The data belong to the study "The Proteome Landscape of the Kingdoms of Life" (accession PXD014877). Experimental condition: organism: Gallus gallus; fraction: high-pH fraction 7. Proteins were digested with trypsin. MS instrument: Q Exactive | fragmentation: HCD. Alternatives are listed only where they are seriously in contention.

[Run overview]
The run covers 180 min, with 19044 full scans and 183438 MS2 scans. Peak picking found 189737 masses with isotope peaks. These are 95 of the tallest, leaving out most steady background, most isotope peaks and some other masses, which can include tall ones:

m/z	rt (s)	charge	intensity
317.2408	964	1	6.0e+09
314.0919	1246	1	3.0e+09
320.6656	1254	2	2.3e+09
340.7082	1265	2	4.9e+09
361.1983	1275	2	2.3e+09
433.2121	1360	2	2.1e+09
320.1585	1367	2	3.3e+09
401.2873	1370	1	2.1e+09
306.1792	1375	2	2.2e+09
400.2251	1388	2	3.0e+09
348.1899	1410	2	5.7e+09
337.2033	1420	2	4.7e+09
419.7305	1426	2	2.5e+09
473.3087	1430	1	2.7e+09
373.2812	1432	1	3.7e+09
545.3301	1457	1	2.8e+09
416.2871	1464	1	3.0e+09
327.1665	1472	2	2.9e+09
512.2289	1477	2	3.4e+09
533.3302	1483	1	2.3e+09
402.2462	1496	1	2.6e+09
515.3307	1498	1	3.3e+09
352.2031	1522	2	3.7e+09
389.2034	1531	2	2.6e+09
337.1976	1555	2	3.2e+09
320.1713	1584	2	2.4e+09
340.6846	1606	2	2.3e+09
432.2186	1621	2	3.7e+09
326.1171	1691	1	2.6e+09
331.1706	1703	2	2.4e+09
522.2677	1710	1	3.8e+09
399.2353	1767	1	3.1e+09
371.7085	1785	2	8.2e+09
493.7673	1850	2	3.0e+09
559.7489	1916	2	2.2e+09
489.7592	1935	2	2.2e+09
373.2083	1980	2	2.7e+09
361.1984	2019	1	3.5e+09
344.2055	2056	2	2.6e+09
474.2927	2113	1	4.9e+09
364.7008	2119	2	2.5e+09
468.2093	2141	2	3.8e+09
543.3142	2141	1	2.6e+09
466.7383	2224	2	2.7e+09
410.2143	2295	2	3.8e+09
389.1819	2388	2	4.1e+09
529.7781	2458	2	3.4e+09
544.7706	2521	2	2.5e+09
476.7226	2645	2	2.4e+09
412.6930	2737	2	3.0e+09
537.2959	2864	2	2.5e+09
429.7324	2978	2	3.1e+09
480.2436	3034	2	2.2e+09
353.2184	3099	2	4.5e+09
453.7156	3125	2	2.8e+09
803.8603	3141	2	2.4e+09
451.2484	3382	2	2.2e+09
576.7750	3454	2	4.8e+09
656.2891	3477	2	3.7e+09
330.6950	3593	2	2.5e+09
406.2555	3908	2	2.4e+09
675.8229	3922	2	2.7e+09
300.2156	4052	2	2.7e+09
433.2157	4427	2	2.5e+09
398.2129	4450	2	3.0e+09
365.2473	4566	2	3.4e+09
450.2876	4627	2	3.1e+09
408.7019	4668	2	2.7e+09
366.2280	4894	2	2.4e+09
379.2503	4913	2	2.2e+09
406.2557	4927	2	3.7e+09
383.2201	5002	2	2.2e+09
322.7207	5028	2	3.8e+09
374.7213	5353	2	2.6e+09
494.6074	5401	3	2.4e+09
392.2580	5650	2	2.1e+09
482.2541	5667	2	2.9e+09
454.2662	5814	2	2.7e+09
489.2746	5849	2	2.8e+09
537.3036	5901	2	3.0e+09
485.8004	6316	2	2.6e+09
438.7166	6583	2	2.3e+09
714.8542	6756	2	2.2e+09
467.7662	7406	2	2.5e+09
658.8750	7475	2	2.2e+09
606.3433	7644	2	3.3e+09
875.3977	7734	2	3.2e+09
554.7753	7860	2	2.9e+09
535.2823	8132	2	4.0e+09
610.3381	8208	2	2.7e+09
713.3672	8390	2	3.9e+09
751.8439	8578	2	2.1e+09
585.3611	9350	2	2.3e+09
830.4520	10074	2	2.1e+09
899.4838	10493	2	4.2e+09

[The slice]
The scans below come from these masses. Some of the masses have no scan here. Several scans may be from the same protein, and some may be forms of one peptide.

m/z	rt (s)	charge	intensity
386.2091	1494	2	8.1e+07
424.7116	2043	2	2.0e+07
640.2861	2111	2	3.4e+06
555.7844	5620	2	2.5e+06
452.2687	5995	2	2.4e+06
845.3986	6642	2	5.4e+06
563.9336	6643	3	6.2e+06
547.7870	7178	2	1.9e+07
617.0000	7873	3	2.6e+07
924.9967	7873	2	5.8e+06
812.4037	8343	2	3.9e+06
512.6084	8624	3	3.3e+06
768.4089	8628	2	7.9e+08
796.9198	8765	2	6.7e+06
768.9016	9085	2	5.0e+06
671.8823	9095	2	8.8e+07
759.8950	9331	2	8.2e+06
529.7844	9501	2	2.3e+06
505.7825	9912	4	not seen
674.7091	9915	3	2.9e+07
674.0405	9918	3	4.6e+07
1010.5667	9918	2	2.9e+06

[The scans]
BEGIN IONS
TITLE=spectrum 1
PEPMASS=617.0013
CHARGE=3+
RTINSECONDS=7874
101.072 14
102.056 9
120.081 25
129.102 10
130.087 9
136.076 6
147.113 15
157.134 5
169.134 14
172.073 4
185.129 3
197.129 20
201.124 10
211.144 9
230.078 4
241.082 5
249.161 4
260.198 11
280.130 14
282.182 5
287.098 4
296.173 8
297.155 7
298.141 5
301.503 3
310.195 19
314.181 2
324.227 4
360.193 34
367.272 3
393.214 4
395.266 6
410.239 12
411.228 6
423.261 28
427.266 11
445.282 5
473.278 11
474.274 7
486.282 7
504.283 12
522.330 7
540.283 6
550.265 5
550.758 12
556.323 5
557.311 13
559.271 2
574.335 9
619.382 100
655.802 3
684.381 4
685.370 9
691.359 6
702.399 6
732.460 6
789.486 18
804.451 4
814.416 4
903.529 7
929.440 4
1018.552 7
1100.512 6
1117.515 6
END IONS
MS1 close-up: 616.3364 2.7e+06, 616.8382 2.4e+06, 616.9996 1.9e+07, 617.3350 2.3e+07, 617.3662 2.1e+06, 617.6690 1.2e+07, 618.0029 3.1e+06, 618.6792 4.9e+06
Ions assigned:
y1 147.11
y2 260.20
y3 423.26
y4 522.33
y5 619.38
y5²⁺ 310.20
y6 732.46
y7 789.49
y8 903.53
y9 1018.55
b2 314.18
b3 427.27
b4 574.34
b5 702.40
b9 1117.52
b9²⁺ 559.27
y1-H2O 129.10
y1-NH3 130.09
b2-H2O 296.17
b2-NH3 297.16
b3-NH3 410.24
b4-H2O 556.32
b4-NH3 557.31
b5-H2O 684.38
b5-NH3 685.37
b6-NH3 814.42
b7-NH3 929.44
b9-NH3 1100.51
b9-H2O²⁺ 550.27
b9-NH3²⁺ 550.76
a1 101.07
internal PV-CO 169.13
internal NG 172.07
internal PV 197.13
internal LP 211.14
internal DN 230.08
internal DNG 287.10
internal PVY 360.19
internal LPVY 473.28
imm(E) 102.06
imm(F) 120.08
imm(Y) 136.08
Putative IDs: {"QK[Carbamidomethyl]LFQEDNGLPVYLK": "35%", "QK[Carbamidomethyl]LFQEDNGIPVYLK": "35%", "[Carbamidomethyl]-QKLFQEDNGLPVYLK": "5%"}

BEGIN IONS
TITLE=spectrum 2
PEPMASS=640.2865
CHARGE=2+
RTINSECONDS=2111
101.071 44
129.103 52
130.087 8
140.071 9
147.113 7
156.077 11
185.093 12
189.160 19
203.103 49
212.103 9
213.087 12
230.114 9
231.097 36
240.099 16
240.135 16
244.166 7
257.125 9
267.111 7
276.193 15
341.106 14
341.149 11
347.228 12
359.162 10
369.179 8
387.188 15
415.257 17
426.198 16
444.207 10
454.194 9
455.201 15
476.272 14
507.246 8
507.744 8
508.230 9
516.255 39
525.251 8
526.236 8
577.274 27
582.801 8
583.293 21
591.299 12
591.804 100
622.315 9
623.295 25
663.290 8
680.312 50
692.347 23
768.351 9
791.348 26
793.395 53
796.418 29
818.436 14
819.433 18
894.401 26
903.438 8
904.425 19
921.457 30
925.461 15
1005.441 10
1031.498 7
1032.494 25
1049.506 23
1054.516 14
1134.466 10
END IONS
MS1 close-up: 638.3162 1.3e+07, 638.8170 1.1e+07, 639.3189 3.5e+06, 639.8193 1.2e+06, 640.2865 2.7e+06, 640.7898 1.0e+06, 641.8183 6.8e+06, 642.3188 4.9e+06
Ions assigned:
y1 156.08
y4 455.20
y5 526.24
y6 623.30
y7 680.31
y9 921.46
y2-NH3 267.11
y7-NH3 663.29
y8-NH3 791.35
y9-NH3 904.43
b4-H2O 341.11
b5-H2O 454.19
imm(Q) 101.07
Putative IDs: {"EDGGLQGPAGNQH": "99%"}

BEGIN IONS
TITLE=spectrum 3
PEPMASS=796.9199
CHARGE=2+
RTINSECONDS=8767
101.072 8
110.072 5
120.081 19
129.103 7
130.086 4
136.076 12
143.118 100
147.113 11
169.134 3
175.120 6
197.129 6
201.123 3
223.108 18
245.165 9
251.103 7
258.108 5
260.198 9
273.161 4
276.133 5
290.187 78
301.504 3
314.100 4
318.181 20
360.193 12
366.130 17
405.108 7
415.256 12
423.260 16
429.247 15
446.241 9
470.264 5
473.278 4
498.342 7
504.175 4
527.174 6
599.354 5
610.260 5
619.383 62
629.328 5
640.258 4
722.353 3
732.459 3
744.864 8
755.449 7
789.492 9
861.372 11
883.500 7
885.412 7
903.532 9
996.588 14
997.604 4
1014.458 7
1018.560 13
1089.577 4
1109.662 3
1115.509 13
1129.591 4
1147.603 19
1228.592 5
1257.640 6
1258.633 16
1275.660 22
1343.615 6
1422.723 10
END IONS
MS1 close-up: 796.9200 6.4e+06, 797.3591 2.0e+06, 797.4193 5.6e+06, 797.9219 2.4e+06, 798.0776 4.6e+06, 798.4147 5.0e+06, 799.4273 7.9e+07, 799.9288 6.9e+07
Ions assigned:
y1 147.11
y2 260.20
y3 423.26
y5 619.38
y6 732.46
y7 789.49
y8 903.53
y9 1018.56
y10 1147.60
y11 1275.66
y12 1422.72
b2 318.18
b3 446.24
b7 861.37
y1-H2O 129.10
y1-NH3 130.09
y10-H2O 1129.59
y11-H2O 1257.64
y11-NH3 1258.63
y11-H2O²⁺ 629.33
a1 143.12
a2 290.19
internal PV-CO 169.13
internal PV 197.13
internal QE 258.11
internal FQ 276.13
internal PVY 360.19
internal LPVY 473.28
imm(Q) 101.07
imm(F) 120.08
imm(Y) 136.08
Putative IDs: {"[Carbamidomethyl]-LFQEDNGLPVYLK": "40%", "[Carbamidomethyl]-LFQEDNGIPVYLK": "40%"}
These differ only by I and L, which have the same mass.

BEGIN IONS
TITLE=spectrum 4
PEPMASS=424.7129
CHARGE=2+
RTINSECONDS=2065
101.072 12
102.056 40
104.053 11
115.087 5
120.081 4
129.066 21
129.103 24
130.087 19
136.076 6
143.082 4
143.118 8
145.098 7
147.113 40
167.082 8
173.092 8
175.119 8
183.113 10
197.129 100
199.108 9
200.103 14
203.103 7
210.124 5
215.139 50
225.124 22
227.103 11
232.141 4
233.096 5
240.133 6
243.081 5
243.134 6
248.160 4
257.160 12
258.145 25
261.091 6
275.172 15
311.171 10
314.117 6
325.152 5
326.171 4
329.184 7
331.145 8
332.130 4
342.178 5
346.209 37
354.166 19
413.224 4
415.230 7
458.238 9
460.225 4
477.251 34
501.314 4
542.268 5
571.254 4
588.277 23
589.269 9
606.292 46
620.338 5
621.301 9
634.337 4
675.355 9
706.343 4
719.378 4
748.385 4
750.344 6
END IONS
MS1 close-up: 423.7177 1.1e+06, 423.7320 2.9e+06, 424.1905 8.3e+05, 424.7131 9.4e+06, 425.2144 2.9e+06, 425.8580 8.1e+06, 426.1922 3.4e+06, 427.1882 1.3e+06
Ions assigned:
y1 147.11
y2 275.17
y3 346.21
y4 477.25
y5 606.29
y6 719.38
b2 243.13
y1-H2O 129.10
y1-NH3 130.09
y2-H2O 257.16
y2-NH3 258.15
y3-NH3 329.18
y4-NH3 460.23
y5-H2O 588.28
y5-NH3 589.27
b2-H2O 225.12
b3-H2O 354.17
a1 102.06
a2 215.14
internal AQ 200.10
internal EM-CO 233.10
internal EM-H2O 243.08
internal EM 261.09
internal EMA-H2O 314.12
internal MAQ 331.15
internal EMA 332.13
imm(Q) 101.07
imm(M) 104.05
Putative IDs: {"EIEMAQK": "98%"}

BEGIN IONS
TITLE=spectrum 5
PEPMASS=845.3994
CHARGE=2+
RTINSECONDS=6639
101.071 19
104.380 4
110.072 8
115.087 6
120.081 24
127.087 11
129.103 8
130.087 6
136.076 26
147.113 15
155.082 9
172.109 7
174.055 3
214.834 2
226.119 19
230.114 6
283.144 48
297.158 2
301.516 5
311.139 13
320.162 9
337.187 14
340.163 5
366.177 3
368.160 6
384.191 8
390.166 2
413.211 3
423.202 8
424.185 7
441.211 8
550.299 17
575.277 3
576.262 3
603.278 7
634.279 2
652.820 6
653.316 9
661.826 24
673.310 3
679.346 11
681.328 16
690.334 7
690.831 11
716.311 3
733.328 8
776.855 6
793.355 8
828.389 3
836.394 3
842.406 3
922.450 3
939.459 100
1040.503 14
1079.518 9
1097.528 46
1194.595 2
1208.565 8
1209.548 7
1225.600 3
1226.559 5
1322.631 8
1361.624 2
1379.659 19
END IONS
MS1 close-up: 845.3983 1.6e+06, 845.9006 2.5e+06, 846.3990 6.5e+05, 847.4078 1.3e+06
Ions assigned:
y1 147.11
y2 337.19
y5 550.30
y6 679.35
y7 842.41
y8 939.46
y9 1040.50
y10 1097.53
y12 1322.63
y12²⁺ 661.83
y13 1379.66
y13²⁺ 690.33
b2 311.14
b3 368.16
y1-H2O 129.10
y1-NH3 130.09
y2-NH3 320.16
y10-H2O 1079.52
y11-NH3 1208.57
y12-H2O²⁺ 652.82
y12-NH3²⁺ 653.32
y13-H2O²⁺ 681.33
b7-H2O 733.33
a2 283.14
a3 340.16
p-H2O²⁺ 836.39
internal GP-CO 127.09
internal GP 155.08
internal PQ 226.12
internal PYE 390.17
internal PYEGGV 603.28
imm(Q) 101.07
imm(F) 120.08
imm(Y) 136.08
y13²⁺ iso1 690.83
Putative IDs: {"FYGPQGTPYEGGVW[Trp->Kynurenin]K": "90%"}

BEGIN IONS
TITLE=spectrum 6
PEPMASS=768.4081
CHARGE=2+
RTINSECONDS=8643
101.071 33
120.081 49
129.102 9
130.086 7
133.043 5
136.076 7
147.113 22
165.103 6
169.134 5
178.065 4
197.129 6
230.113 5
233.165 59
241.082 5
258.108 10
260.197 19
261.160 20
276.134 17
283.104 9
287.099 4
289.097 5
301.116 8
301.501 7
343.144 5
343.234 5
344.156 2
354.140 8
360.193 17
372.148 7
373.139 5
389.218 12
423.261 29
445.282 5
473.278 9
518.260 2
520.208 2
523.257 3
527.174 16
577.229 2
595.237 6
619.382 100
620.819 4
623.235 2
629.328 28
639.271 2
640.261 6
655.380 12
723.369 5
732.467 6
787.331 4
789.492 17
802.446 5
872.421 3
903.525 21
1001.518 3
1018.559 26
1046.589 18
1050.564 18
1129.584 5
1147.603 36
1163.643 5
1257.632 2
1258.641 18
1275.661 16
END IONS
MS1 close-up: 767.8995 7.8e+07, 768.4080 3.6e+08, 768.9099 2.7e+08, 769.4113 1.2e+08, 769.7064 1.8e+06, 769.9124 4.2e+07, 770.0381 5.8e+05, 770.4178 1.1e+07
Ions assigned:
y1 147.11
y2 260.20
y3 423.26
y5 619.38
y6 732.47
y7 789.49
y8 903.53
y9 1018.56
y10 1147.60
y11 1275.66
b2 261.16
b3 389.22
b4 518.26
y1-H2O 129.10
y1-NH3 130.09
y10-H2O 1129.58
y11-NH3 1258.64
y11-H2O²⁺ 629.33
b7-NH3 787.33
a2 233.17
internal PV-CO 169.13
internal PV 197.13
internal QE-CO 230.11
internal QE 258.11
internal FQ 276.13
internal DNG 287.10
internal PVY 360.19
internal QED 373.14
internal LPVY 473.28
internal FQED 520.21
imm(Q) 101.07
imm(F) 120.08
imm(Y) 136.08
Putative IDs: {"LFQEDNGLPVYLK": "90%", "LFQEDNGIPVYLK": "5%"}
These differ only by I and L, which have the same mass.

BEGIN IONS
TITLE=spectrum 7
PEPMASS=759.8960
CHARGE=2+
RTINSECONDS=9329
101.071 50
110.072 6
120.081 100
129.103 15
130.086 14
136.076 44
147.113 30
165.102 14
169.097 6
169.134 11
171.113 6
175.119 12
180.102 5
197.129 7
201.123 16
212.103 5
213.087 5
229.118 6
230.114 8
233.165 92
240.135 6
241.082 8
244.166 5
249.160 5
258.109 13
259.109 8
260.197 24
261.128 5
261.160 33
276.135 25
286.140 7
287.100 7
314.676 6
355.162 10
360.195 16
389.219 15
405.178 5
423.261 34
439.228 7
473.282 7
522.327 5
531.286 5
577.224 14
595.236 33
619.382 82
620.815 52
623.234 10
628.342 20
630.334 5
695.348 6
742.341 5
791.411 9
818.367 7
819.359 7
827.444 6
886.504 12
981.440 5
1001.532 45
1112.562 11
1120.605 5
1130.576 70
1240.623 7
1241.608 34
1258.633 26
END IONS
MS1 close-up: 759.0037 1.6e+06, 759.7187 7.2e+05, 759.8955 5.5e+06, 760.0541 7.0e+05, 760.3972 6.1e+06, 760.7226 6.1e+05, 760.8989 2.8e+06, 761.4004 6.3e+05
Ions assigned:
y1 147.11
y2 260.20
y3 423.26
y4 522.33
y5 619.38
y8 886.50
y9 1001.53
y10 1130.58
y11 1258.63
b2 261.16
b3 389.22
y1-H2O 129.10
y1-NH3 130.09
y10-H2O 1112.56
y11-H2O 1240.62
y11-H2O²⁺ 620.82
a2 233.17
internal PV-CO 169.13
internal GL 171.11
internal PV 197.13
internal QE-CO 230.11
internal QE 258.11
internal FQ 276.14
internal PVY 360.20
internal FQE 405.18
imm(Q) 101.07
imm(F) 120.08
imm(Y) 136.08
Putative IDs: {"LFQEDN[Ammonia-loss]GLPVYLK": "35%", "LFQEDN[Ammonia-loss]GIPVYLK": "35%"}
These differ only by I and L, which have the same mass.

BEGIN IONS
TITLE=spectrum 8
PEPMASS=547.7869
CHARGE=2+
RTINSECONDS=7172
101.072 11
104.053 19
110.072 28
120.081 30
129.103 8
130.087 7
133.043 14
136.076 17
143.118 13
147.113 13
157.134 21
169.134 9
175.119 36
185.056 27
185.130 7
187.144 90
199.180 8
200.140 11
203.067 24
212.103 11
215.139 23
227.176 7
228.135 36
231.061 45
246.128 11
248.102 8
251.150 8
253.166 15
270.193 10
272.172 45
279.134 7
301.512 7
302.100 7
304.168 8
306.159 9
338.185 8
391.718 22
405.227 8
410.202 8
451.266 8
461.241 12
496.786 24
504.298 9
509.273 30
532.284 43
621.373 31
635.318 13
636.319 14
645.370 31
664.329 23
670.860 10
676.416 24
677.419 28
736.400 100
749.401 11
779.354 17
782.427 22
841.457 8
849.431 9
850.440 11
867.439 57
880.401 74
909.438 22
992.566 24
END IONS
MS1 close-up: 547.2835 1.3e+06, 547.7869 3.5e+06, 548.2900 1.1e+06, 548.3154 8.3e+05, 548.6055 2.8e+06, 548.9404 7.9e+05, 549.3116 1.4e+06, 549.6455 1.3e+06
Ions assigned:
y1 175.12
y2 338.19
y3 451.27
y5 621.37
y6 736.40
y7 867.44
b3 228.14
y7-H2O 849.43
a3 200.14
imm(M) 104.05
imm(Y) 136.08
Putative IDs: {"GGIMDGLLYR": "99%"}

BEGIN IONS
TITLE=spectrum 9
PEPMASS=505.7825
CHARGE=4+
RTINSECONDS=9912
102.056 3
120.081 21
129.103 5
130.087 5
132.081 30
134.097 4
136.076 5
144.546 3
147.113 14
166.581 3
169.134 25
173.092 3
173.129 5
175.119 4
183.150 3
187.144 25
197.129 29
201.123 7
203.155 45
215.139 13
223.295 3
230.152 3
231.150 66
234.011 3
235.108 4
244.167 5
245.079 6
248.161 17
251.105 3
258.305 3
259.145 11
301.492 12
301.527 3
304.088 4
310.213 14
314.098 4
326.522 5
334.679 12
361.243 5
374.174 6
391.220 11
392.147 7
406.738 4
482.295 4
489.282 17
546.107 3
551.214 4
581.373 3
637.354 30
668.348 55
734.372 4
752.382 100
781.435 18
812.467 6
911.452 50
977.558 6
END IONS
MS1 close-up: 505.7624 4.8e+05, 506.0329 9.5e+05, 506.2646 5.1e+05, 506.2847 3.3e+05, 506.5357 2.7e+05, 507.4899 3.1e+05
Ions assigned:
y1 175.12
y6 668.35
y6²⁺ 334.68
y7 781.44
y7²⁺ 391.22
y9 977.56
y9²⁺ 489.28
y9³⁺ 326.52
b2 215.14
b2-H2O 197.13
b3-H2O 310.21
b5-H2O 482.30
b6-H2O 581.37
a2 187.14
internal AT 173.09
internal TV-CO 173.13
internal TV 201.12
internal DE 245.08
imm(E) 102.06
Putative IDs: {"TLLATVDESLPVLPASTHR": "90%"}

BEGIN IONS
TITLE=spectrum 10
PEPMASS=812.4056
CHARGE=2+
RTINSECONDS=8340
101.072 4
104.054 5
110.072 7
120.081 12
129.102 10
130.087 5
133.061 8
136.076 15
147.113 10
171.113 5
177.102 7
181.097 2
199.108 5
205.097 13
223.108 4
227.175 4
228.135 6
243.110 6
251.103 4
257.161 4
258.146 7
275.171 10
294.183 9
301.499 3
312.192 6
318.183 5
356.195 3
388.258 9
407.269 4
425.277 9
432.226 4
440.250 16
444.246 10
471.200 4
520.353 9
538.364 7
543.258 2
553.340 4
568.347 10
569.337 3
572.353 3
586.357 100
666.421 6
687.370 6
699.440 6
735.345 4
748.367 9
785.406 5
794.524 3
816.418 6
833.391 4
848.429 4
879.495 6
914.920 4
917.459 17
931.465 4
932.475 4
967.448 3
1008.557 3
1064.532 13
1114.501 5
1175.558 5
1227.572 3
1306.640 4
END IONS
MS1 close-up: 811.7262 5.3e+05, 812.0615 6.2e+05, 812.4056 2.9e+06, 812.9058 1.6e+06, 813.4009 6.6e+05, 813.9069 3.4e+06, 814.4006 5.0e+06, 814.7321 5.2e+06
Ions assigned:
y1 133.06
y4 444.25
y6 687.37
y7 816.42
y8 917.46
y9 1064.53
y11 1306.64
b2 205.10
b3 318.18
b4 432.23
y2-H2O 228.14
y10-NH3 1175.56
b5-NH3 543.26
a2 177.10
internal PTL-H2O 294.18
internal PTL 312.19
internal LNQ 356.20
imm(Q) 101.07
imm(F) 120.08
Putative IDs: {"GFLNQFTEDKPTLN": "99%"}

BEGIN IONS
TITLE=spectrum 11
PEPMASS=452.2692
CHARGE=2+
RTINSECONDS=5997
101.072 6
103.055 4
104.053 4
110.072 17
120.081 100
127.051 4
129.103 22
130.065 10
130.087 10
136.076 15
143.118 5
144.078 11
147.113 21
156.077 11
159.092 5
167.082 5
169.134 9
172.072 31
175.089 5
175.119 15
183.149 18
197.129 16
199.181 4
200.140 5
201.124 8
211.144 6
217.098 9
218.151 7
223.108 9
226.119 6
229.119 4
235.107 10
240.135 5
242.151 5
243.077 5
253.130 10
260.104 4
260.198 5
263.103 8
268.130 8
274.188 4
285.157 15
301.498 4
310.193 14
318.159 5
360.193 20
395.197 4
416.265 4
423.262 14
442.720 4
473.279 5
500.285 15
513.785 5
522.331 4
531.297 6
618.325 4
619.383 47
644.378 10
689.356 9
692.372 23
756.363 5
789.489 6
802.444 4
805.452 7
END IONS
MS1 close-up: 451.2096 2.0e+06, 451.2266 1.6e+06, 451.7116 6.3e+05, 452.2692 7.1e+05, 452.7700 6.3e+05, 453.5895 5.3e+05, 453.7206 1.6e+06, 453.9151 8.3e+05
Ions assigned:
y1 147.11
y2 260.20
y3 423.26
y4 522.33
y5 619.38
y5²⁺ 310.19
y7 789.49
b2 172.07
b3 285.16
y1-H2O 129.10
y1-NH3 130.09
b3-NH3 268.13
a2 144.08
internal PVY 360.19
internal LPVY 473.28
imm(Y) 136.08
Putative IDs: {"NGLPVYLK": "50%", "NGIPVYLK": "50%"}
These differ only by I and L, which have the same mass.

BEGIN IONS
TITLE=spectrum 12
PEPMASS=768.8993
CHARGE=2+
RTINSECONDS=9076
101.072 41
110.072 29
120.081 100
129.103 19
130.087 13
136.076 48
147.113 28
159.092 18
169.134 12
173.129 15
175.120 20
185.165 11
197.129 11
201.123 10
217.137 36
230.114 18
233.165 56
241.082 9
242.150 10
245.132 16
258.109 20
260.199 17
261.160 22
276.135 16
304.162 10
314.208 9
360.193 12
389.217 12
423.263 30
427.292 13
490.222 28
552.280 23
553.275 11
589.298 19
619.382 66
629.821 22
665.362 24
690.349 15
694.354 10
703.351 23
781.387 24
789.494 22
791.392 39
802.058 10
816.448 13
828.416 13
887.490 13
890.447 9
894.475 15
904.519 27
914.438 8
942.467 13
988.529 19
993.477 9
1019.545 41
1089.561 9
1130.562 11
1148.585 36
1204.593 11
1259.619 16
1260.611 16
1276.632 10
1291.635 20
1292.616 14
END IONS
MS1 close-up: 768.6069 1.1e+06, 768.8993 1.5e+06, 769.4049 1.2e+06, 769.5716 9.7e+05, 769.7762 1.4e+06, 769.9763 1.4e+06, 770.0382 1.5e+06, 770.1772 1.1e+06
Ions assigned:
y1 147.11
y2 260.20
y3 423.26
y5 619.38
y7 789.49
y8 904.52
y9 1019.55
y10 1148.59
y11 1276.63
b2 261.16
b3 389.22
y1-H2O 129.10
y1-NH3 130.09
y8-NH3 887.49
y10-H2O 1130.56
y11-H2O²⁺ 629.82
y12-H2O²⁺ 703.35
b11-H2O 1259.62
a2 233.17
internal PV-CO 169.13
internal PV 197.13
internal QE-CO 230.11
internal QE 258.11
internal FQ 276.14
internal PVY 360.19
imm(Q) 101.07
imm(F) 120.08
imm(Y) 136.08
Putative IDs: {"LFQEDN[Deamidated]GLPVYLK": "50%", "LFQEDN[Deamidated]GIPVYLK": "50%"}
These differ only by I and L, which have the same mass.

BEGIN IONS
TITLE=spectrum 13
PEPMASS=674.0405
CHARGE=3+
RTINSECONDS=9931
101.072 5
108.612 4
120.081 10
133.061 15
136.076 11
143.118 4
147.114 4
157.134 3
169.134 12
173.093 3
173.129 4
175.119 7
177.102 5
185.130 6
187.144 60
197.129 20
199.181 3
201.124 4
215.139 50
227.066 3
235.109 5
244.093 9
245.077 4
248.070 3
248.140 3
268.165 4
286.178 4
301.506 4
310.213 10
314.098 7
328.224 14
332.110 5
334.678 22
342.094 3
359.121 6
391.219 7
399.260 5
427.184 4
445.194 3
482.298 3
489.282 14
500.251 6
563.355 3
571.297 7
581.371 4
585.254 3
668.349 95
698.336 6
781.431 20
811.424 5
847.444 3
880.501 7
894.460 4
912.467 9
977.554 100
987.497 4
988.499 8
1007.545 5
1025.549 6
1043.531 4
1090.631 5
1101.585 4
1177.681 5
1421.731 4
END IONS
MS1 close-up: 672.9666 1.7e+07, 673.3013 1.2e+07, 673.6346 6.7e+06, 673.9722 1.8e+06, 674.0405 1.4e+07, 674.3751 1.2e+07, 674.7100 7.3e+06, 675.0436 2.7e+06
The same neutral mass as scan 9, at another charge and at about the same time. The peaks in common include scan 9's b2, y1, y6, y6²⁺, y7, y7²⁺, y9 and y9²⁺.
Ions assigned:
y1 175.12
y4 500.25
y5 571.30
y6 668.35
y6²⁺ 334.68
y7 781.43
y7²⁺ 391.22
y8 880.50
y9 977.55
y9²⁺ 489.28
y10 1090.63
y11 1177.68
y13 1421.73
y15²⁺ 811.42
b2 215.14
b3 328.22
b4 399.26
b2-H2O 197.13
b3-H2O 310.21
b5-H2O 482.30
b6-H2O 581.37
b9-H2O 912.47
b10-H2O 1025.55
a2 187.14
internal LA-CO 157.13
internal AT 173.09
internal TV-CO 173.13
internal LA 185.13
internal TV 201.12
internal DE-H2O 227.07
internal DE 245.08
internal LAT-H2O 268.17
internal LAT 286.18
internal DES-H2O 314.10
internal DES 332.11
internal TVDE 445.19
Putative IDs: {"TLLATVDESLPVLPASTHR": "99%"}

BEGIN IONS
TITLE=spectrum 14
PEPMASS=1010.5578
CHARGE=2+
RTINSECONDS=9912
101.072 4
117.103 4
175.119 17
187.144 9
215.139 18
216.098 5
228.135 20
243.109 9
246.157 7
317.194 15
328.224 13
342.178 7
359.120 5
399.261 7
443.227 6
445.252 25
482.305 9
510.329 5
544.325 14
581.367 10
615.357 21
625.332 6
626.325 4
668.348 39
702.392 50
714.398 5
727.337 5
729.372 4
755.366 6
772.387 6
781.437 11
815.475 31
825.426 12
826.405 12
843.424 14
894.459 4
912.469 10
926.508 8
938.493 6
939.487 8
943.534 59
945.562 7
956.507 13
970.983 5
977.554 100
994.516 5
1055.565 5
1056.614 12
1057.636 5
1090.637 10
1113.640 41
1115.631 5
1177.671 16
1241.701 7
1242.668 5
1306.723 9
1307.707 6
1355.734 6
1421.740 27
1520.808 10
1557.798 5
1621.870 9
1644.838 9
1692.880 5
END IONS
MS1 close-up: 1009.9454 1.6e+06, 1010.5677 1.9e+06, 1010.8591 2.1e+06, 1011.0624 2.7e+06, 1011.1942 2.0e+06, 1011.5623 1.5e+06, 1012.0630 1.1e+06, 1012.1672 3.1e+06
Same neutral mass as scan 9, in a different charge state and at about the same time. Shared peaks include scan 9's b2, y1, y6, y7 and y9.
Ions assigned:
y1 175.12
y6 668.35
y7 781.44
y9 977.55
y10 1090.64
y11 1177.67
y12 1306.72
y13 1421.74
y14 1520.81
y15 1621.87
y16 1692.88
b2 215.14
b3 328.22
b4 399.26
b7 714.40
b6-H2O 581.37
b9-H2O 912.47
a2 187.14
Putative IDs: {"TLLATVDESLPVLPASTHR": "99%"}

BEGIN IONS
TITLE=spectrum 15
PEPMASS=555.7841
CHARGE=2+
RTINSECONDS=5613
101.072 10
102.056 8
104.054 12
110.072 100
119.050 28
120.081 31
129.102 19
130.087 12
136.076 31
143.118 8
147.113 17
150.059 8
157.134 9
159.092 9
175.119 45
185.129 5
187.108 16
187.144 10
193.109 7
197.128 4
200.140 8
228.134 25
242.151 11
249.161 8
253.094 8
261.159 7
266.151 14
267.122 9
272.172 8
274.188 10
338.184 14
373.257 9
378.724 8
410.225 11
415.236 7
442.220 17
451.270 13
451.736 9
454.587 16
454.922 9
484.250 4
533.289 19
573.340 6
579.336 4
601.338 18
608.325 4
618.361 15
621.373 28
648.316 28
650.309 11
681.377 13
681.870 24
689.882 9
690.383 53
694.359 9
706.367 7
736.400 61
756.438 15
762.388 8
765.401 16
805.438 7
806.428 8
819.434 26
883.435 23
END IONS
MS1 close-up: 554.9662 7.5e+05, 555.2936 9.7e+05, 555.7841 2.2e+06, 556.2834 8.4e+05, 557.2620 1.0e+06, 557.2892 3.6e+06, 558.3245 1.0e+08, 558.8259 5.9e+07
Against scan 8, the neutral mass is about 15.99 Da heavier. Shared peaks include that scan's b3, y1, y2, y3, y5 and y6. Shifted by that mass: scan 8's y7 to 883.44.
Ions assigned:
y1 175.12
y2 338.18
y3 451.27
y5 621.37
y6 736.40
y7 883.44
y7²⁺ 442.22
b3 228.13
y7-CH4SO 819.43
y7-CH4SO²⁺ 410.23
a3 200.14
imm(M) 104.05
imm(Y) 136.08
Putative IDs: {"GGIM[Oxidation]DGLLYR": "99%"}

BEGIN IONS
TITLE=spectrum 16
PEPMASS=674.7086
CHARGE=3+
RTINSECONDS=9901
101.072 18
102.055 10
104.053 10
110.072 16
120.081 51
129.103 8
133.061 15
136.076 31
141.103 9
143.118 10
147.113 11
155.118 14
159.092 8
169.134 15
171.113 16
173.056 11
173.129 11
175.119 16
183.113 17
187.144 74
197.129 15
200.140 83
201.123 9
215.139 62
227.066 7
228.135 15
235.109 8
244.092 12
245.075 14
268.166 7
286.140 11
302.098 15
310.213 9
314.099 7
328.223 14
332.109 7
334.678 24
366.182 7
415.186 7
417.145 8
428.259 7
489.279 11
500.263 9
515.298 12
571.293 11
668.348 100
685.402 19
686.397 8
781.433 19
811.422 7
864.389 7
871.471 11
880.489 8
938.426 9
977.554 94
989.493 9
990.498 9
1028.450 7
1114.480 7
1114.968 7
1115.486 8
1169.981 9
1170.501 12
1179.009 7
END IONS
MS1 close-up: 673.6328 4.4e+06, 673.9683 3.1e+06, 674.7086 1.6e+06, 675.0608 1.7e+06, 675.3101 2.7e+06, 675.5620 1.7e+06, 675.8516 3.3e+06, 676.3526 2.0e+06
Ions assigned:
y1 175.12
y4 500.26
y5 571.29
y6 668.35
y6²⁺ 334.68
y7 781.43
y9 977.55
y9²⁺ 489.28
b2 215.14
b3 328.22
b2-H2O 197.13
b3-H2O 310.21
a2 187.14
internal TV-CO 173.13
internal TV-H2O 183.11
internal TV 201.12
internal DE-H2O 227.07
internal DE 245.08
internal DES-H2O 314.10
internal DES 332.11
imm(E) 102.06
imm(H) 110.07
Putative IDs: {"TLLATVDESLPVLPASTHR selected as M+2": "99%"}

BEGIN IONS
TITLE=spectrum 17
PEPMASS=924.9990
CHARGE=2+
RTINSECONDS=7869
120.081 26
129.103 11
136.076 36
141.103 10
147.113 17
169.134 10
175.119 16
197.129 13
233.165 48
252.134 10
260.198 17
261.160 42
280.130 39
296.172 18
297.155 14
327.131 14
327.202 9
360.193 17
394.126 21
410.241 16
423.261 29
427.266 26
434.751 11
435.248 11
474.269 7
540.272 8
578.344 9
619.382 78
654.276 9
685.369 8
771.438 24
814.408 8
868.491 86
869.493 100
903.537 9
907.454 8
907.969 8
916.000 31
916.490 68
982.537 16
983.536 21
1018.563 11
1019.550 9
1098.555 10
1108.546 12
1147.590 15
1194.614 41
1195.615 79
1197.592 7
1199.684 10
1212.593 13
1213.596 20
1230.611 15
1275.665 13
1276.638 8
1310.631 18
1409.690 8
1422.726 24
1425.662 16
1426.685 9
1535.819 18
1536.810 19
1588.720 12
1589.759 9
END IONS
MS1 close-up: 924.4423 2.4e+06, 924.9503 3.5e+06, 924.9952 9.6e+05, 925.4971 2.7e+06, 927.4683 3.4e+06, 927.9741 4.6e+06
Compared with scan 6, this peptide measures about 313.18 Da heavier. The peaks in common include that scan's y1, y2, y3, y5, y8, y9, y10 and y11.
Ions assigned:
y1 147.11
y2 260.20
y3 423.26
y5 619.38
y8 903.54
y9 1018.56
y10 1147.59
y11 1275.67
y12 1422.73
y13 1535.82
b3 427.27
b10 1230.61
y1-H2O 129.10
b2-H2O 296.17
b2-NH3 297.16
b3-NH3 410.24
b5-NH3 685.37
b6-NH3 814.41
b10-H2O 1212.59
b10-NH3 1213.60
b11-NH3 1310.63
b12-NH3 1409.69
p-H2O²⁺ 916.00
p-NH3²⁺ 916.49
internal PV-CO 169.13
internal PV 197.13
internal LF-CO 233.17
internal LF 261.16
internal PVY 360.19
imm(F) 120.08
imm(Y) 136.08
y13 iso1 1536.81
Putative IDs: {"QK[Carbamidomethyl]LFQEDNGLPVYLK": "70%"}

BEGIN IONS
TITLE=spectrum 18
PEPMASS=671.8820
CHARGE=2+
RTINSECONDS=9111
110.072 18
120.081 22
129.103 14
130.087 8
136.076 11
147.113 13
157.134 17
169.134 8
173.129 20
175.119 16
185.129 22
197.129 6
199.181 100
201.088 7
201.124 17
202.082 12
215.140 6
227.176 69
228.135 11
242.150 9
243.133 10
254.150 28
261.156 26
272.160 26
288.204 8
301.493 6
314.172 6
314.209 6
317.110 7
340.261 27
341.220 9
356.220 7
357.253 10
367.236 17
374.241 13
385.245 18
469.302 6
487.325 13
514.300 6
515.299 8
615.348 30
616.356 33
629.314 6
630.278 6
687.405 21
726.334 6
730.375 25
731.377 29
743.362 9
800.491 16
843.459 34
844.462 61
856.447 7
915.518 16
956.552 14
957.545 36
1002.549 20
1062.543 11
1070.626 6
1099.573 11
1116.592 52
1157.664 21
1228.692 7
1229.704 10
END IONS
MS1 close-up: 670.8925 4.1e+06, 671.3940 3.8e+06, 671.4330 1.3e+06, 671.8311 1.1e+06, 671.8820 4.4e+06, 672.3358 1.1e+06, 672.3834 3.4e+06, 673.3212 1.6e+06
Ions assigned:
y1 147.11
y2 261.16
y3 374.24
y4 487.33
y6 687.41
y7 800.49
y8 915.52
y9 1002.55
y10 1116.59
y11²⁺ 615.35
b2 227.18
b3 341.22
b8 856.45
y1-H2O 129.10
y1-NH3 130.09
y10-NH3 1099.57
a2 199.18
internal LAE 314.17
internal NSD 317.11
internal ELI 356.22
Putative IDs: {"LLNSDLAELINK": "99%"}

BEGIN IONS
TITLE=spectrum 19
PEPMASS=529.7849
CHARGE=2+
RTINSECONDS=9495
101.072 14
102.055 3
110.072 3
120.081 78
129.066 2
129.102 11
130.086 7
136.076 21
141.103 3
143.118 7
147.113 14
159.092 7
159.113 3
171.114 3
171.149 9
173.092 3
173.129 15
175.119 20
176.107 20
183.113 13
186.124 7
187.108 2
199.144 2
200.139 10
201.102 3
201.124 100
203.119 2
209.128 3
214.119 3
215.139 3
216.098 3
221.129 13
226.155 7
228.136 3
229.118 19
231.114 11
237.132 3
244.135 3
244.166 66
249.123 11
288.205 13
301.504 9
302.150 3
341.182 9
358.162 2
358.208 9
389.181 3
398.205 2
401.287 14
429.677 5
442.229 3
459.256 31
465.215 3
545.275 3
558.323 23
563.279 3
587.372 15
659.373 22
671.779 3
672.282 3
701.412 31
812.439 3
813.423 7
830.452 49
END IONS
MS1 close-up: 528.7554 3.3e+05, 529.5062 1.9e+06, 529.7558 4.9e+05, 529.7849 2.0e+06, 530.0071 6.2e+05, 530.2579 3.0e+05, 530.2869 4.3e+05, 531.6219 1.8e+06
Ions assigned:
y1 175.12
y2 288.21
y3 401.29
y4 587.37
y5 701.41
y6 830.45
b2 229.12
b3 358.16
y6-H2O 812.44
y6-NH3 813.42
a2 201.12
imm(E) 102.06
imm(W) 159.09
Putative IDs: {"DLENWLLR": "95%"}

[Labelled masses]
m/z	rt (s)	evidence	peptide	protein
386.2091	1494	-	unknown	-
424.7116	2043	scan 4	EIEMAQK	PTK2 (or a close relative)
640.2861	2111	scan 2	EDGGLQGPAGNQH	PTK2
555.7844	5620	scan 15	GGIM[Oxidation]DGLLYR	COX7A2
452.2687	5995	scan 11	NGLPVYLK (I or L uncertain)	COX7A2
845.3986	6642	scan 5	FYGPQGTPYEGGVW[Trp->Kynurenin]K	UBE2H
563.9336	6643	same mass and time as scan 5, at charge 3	FYGPQGTPYEGGVW[Trp->Kynurenin]K	UBE2H
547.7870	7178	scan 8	GGIMDGLLYR	COX7A2
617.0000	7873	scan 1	QK[Carbamidomethyl]LFQEDNGLPVYLK (only a guess)	COX7A2, if the peptide is right
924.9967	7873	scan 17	QK[Carbamidomethyl]LFQEDNGLPVYLK (uncertain)	COX7A2, if the peptide is right
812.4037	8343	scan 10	GFLNQFTEDKPTLN	PTK2
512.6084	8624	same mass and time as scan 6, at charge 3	LFQEDNGLPVYLK	COX7A2
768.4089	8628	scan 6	LFQEDNGLPVYLK	COX7A2
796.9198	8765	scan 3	[Carbamidomethyl]-LFQEDNGLPVYLK (I or L uncertain)	COX7A2
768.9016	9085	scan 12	LFQEDN[Deamidated]GLPVYLK (I or L uncertain)	COX7A2
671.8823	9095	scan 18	LLNSDLAELINK	PTK2
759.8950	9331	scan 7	LFQEDN[Ammonia-loss]GLPVYLK (only a guess)	COX7A2, if the peptide is right
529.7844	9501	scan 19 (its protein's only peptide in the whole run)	DLENWLLR	NCOA4 (rests on one peptide)
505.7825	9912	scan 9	TLLATVDESLPVLPASTHR	PTK2
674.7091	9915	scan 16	TLLATVDESLPVLPASTHR selected as M+2	PTK2
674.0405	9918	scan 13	TLLATVDESLPVLPASTHR	PTK2
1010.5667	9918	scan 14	TLLATVDESLPVLPASTHR	PTK2

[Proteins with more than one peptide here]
- Scans 2, 4, 9, 10, 13, 14, 16 and 18: 5 peptides of Focal adhesion kinase 1 (PTK2, Q00944). These scans cover residues 132-145, 849-861 and 964-1001 of its 1053 residues. 1 of the peptides could also come from a close relative.
- Scans 3, 6, 8, 11, 12 and 15: 3 peptides of Cytochrome c oxidase subunit 7A2, mitochondrial (COX7A2, A0A8V0XIK8). These scans cover residues 38-60 of its 87 residues. Scans 1, 7 and 17 may belong here too.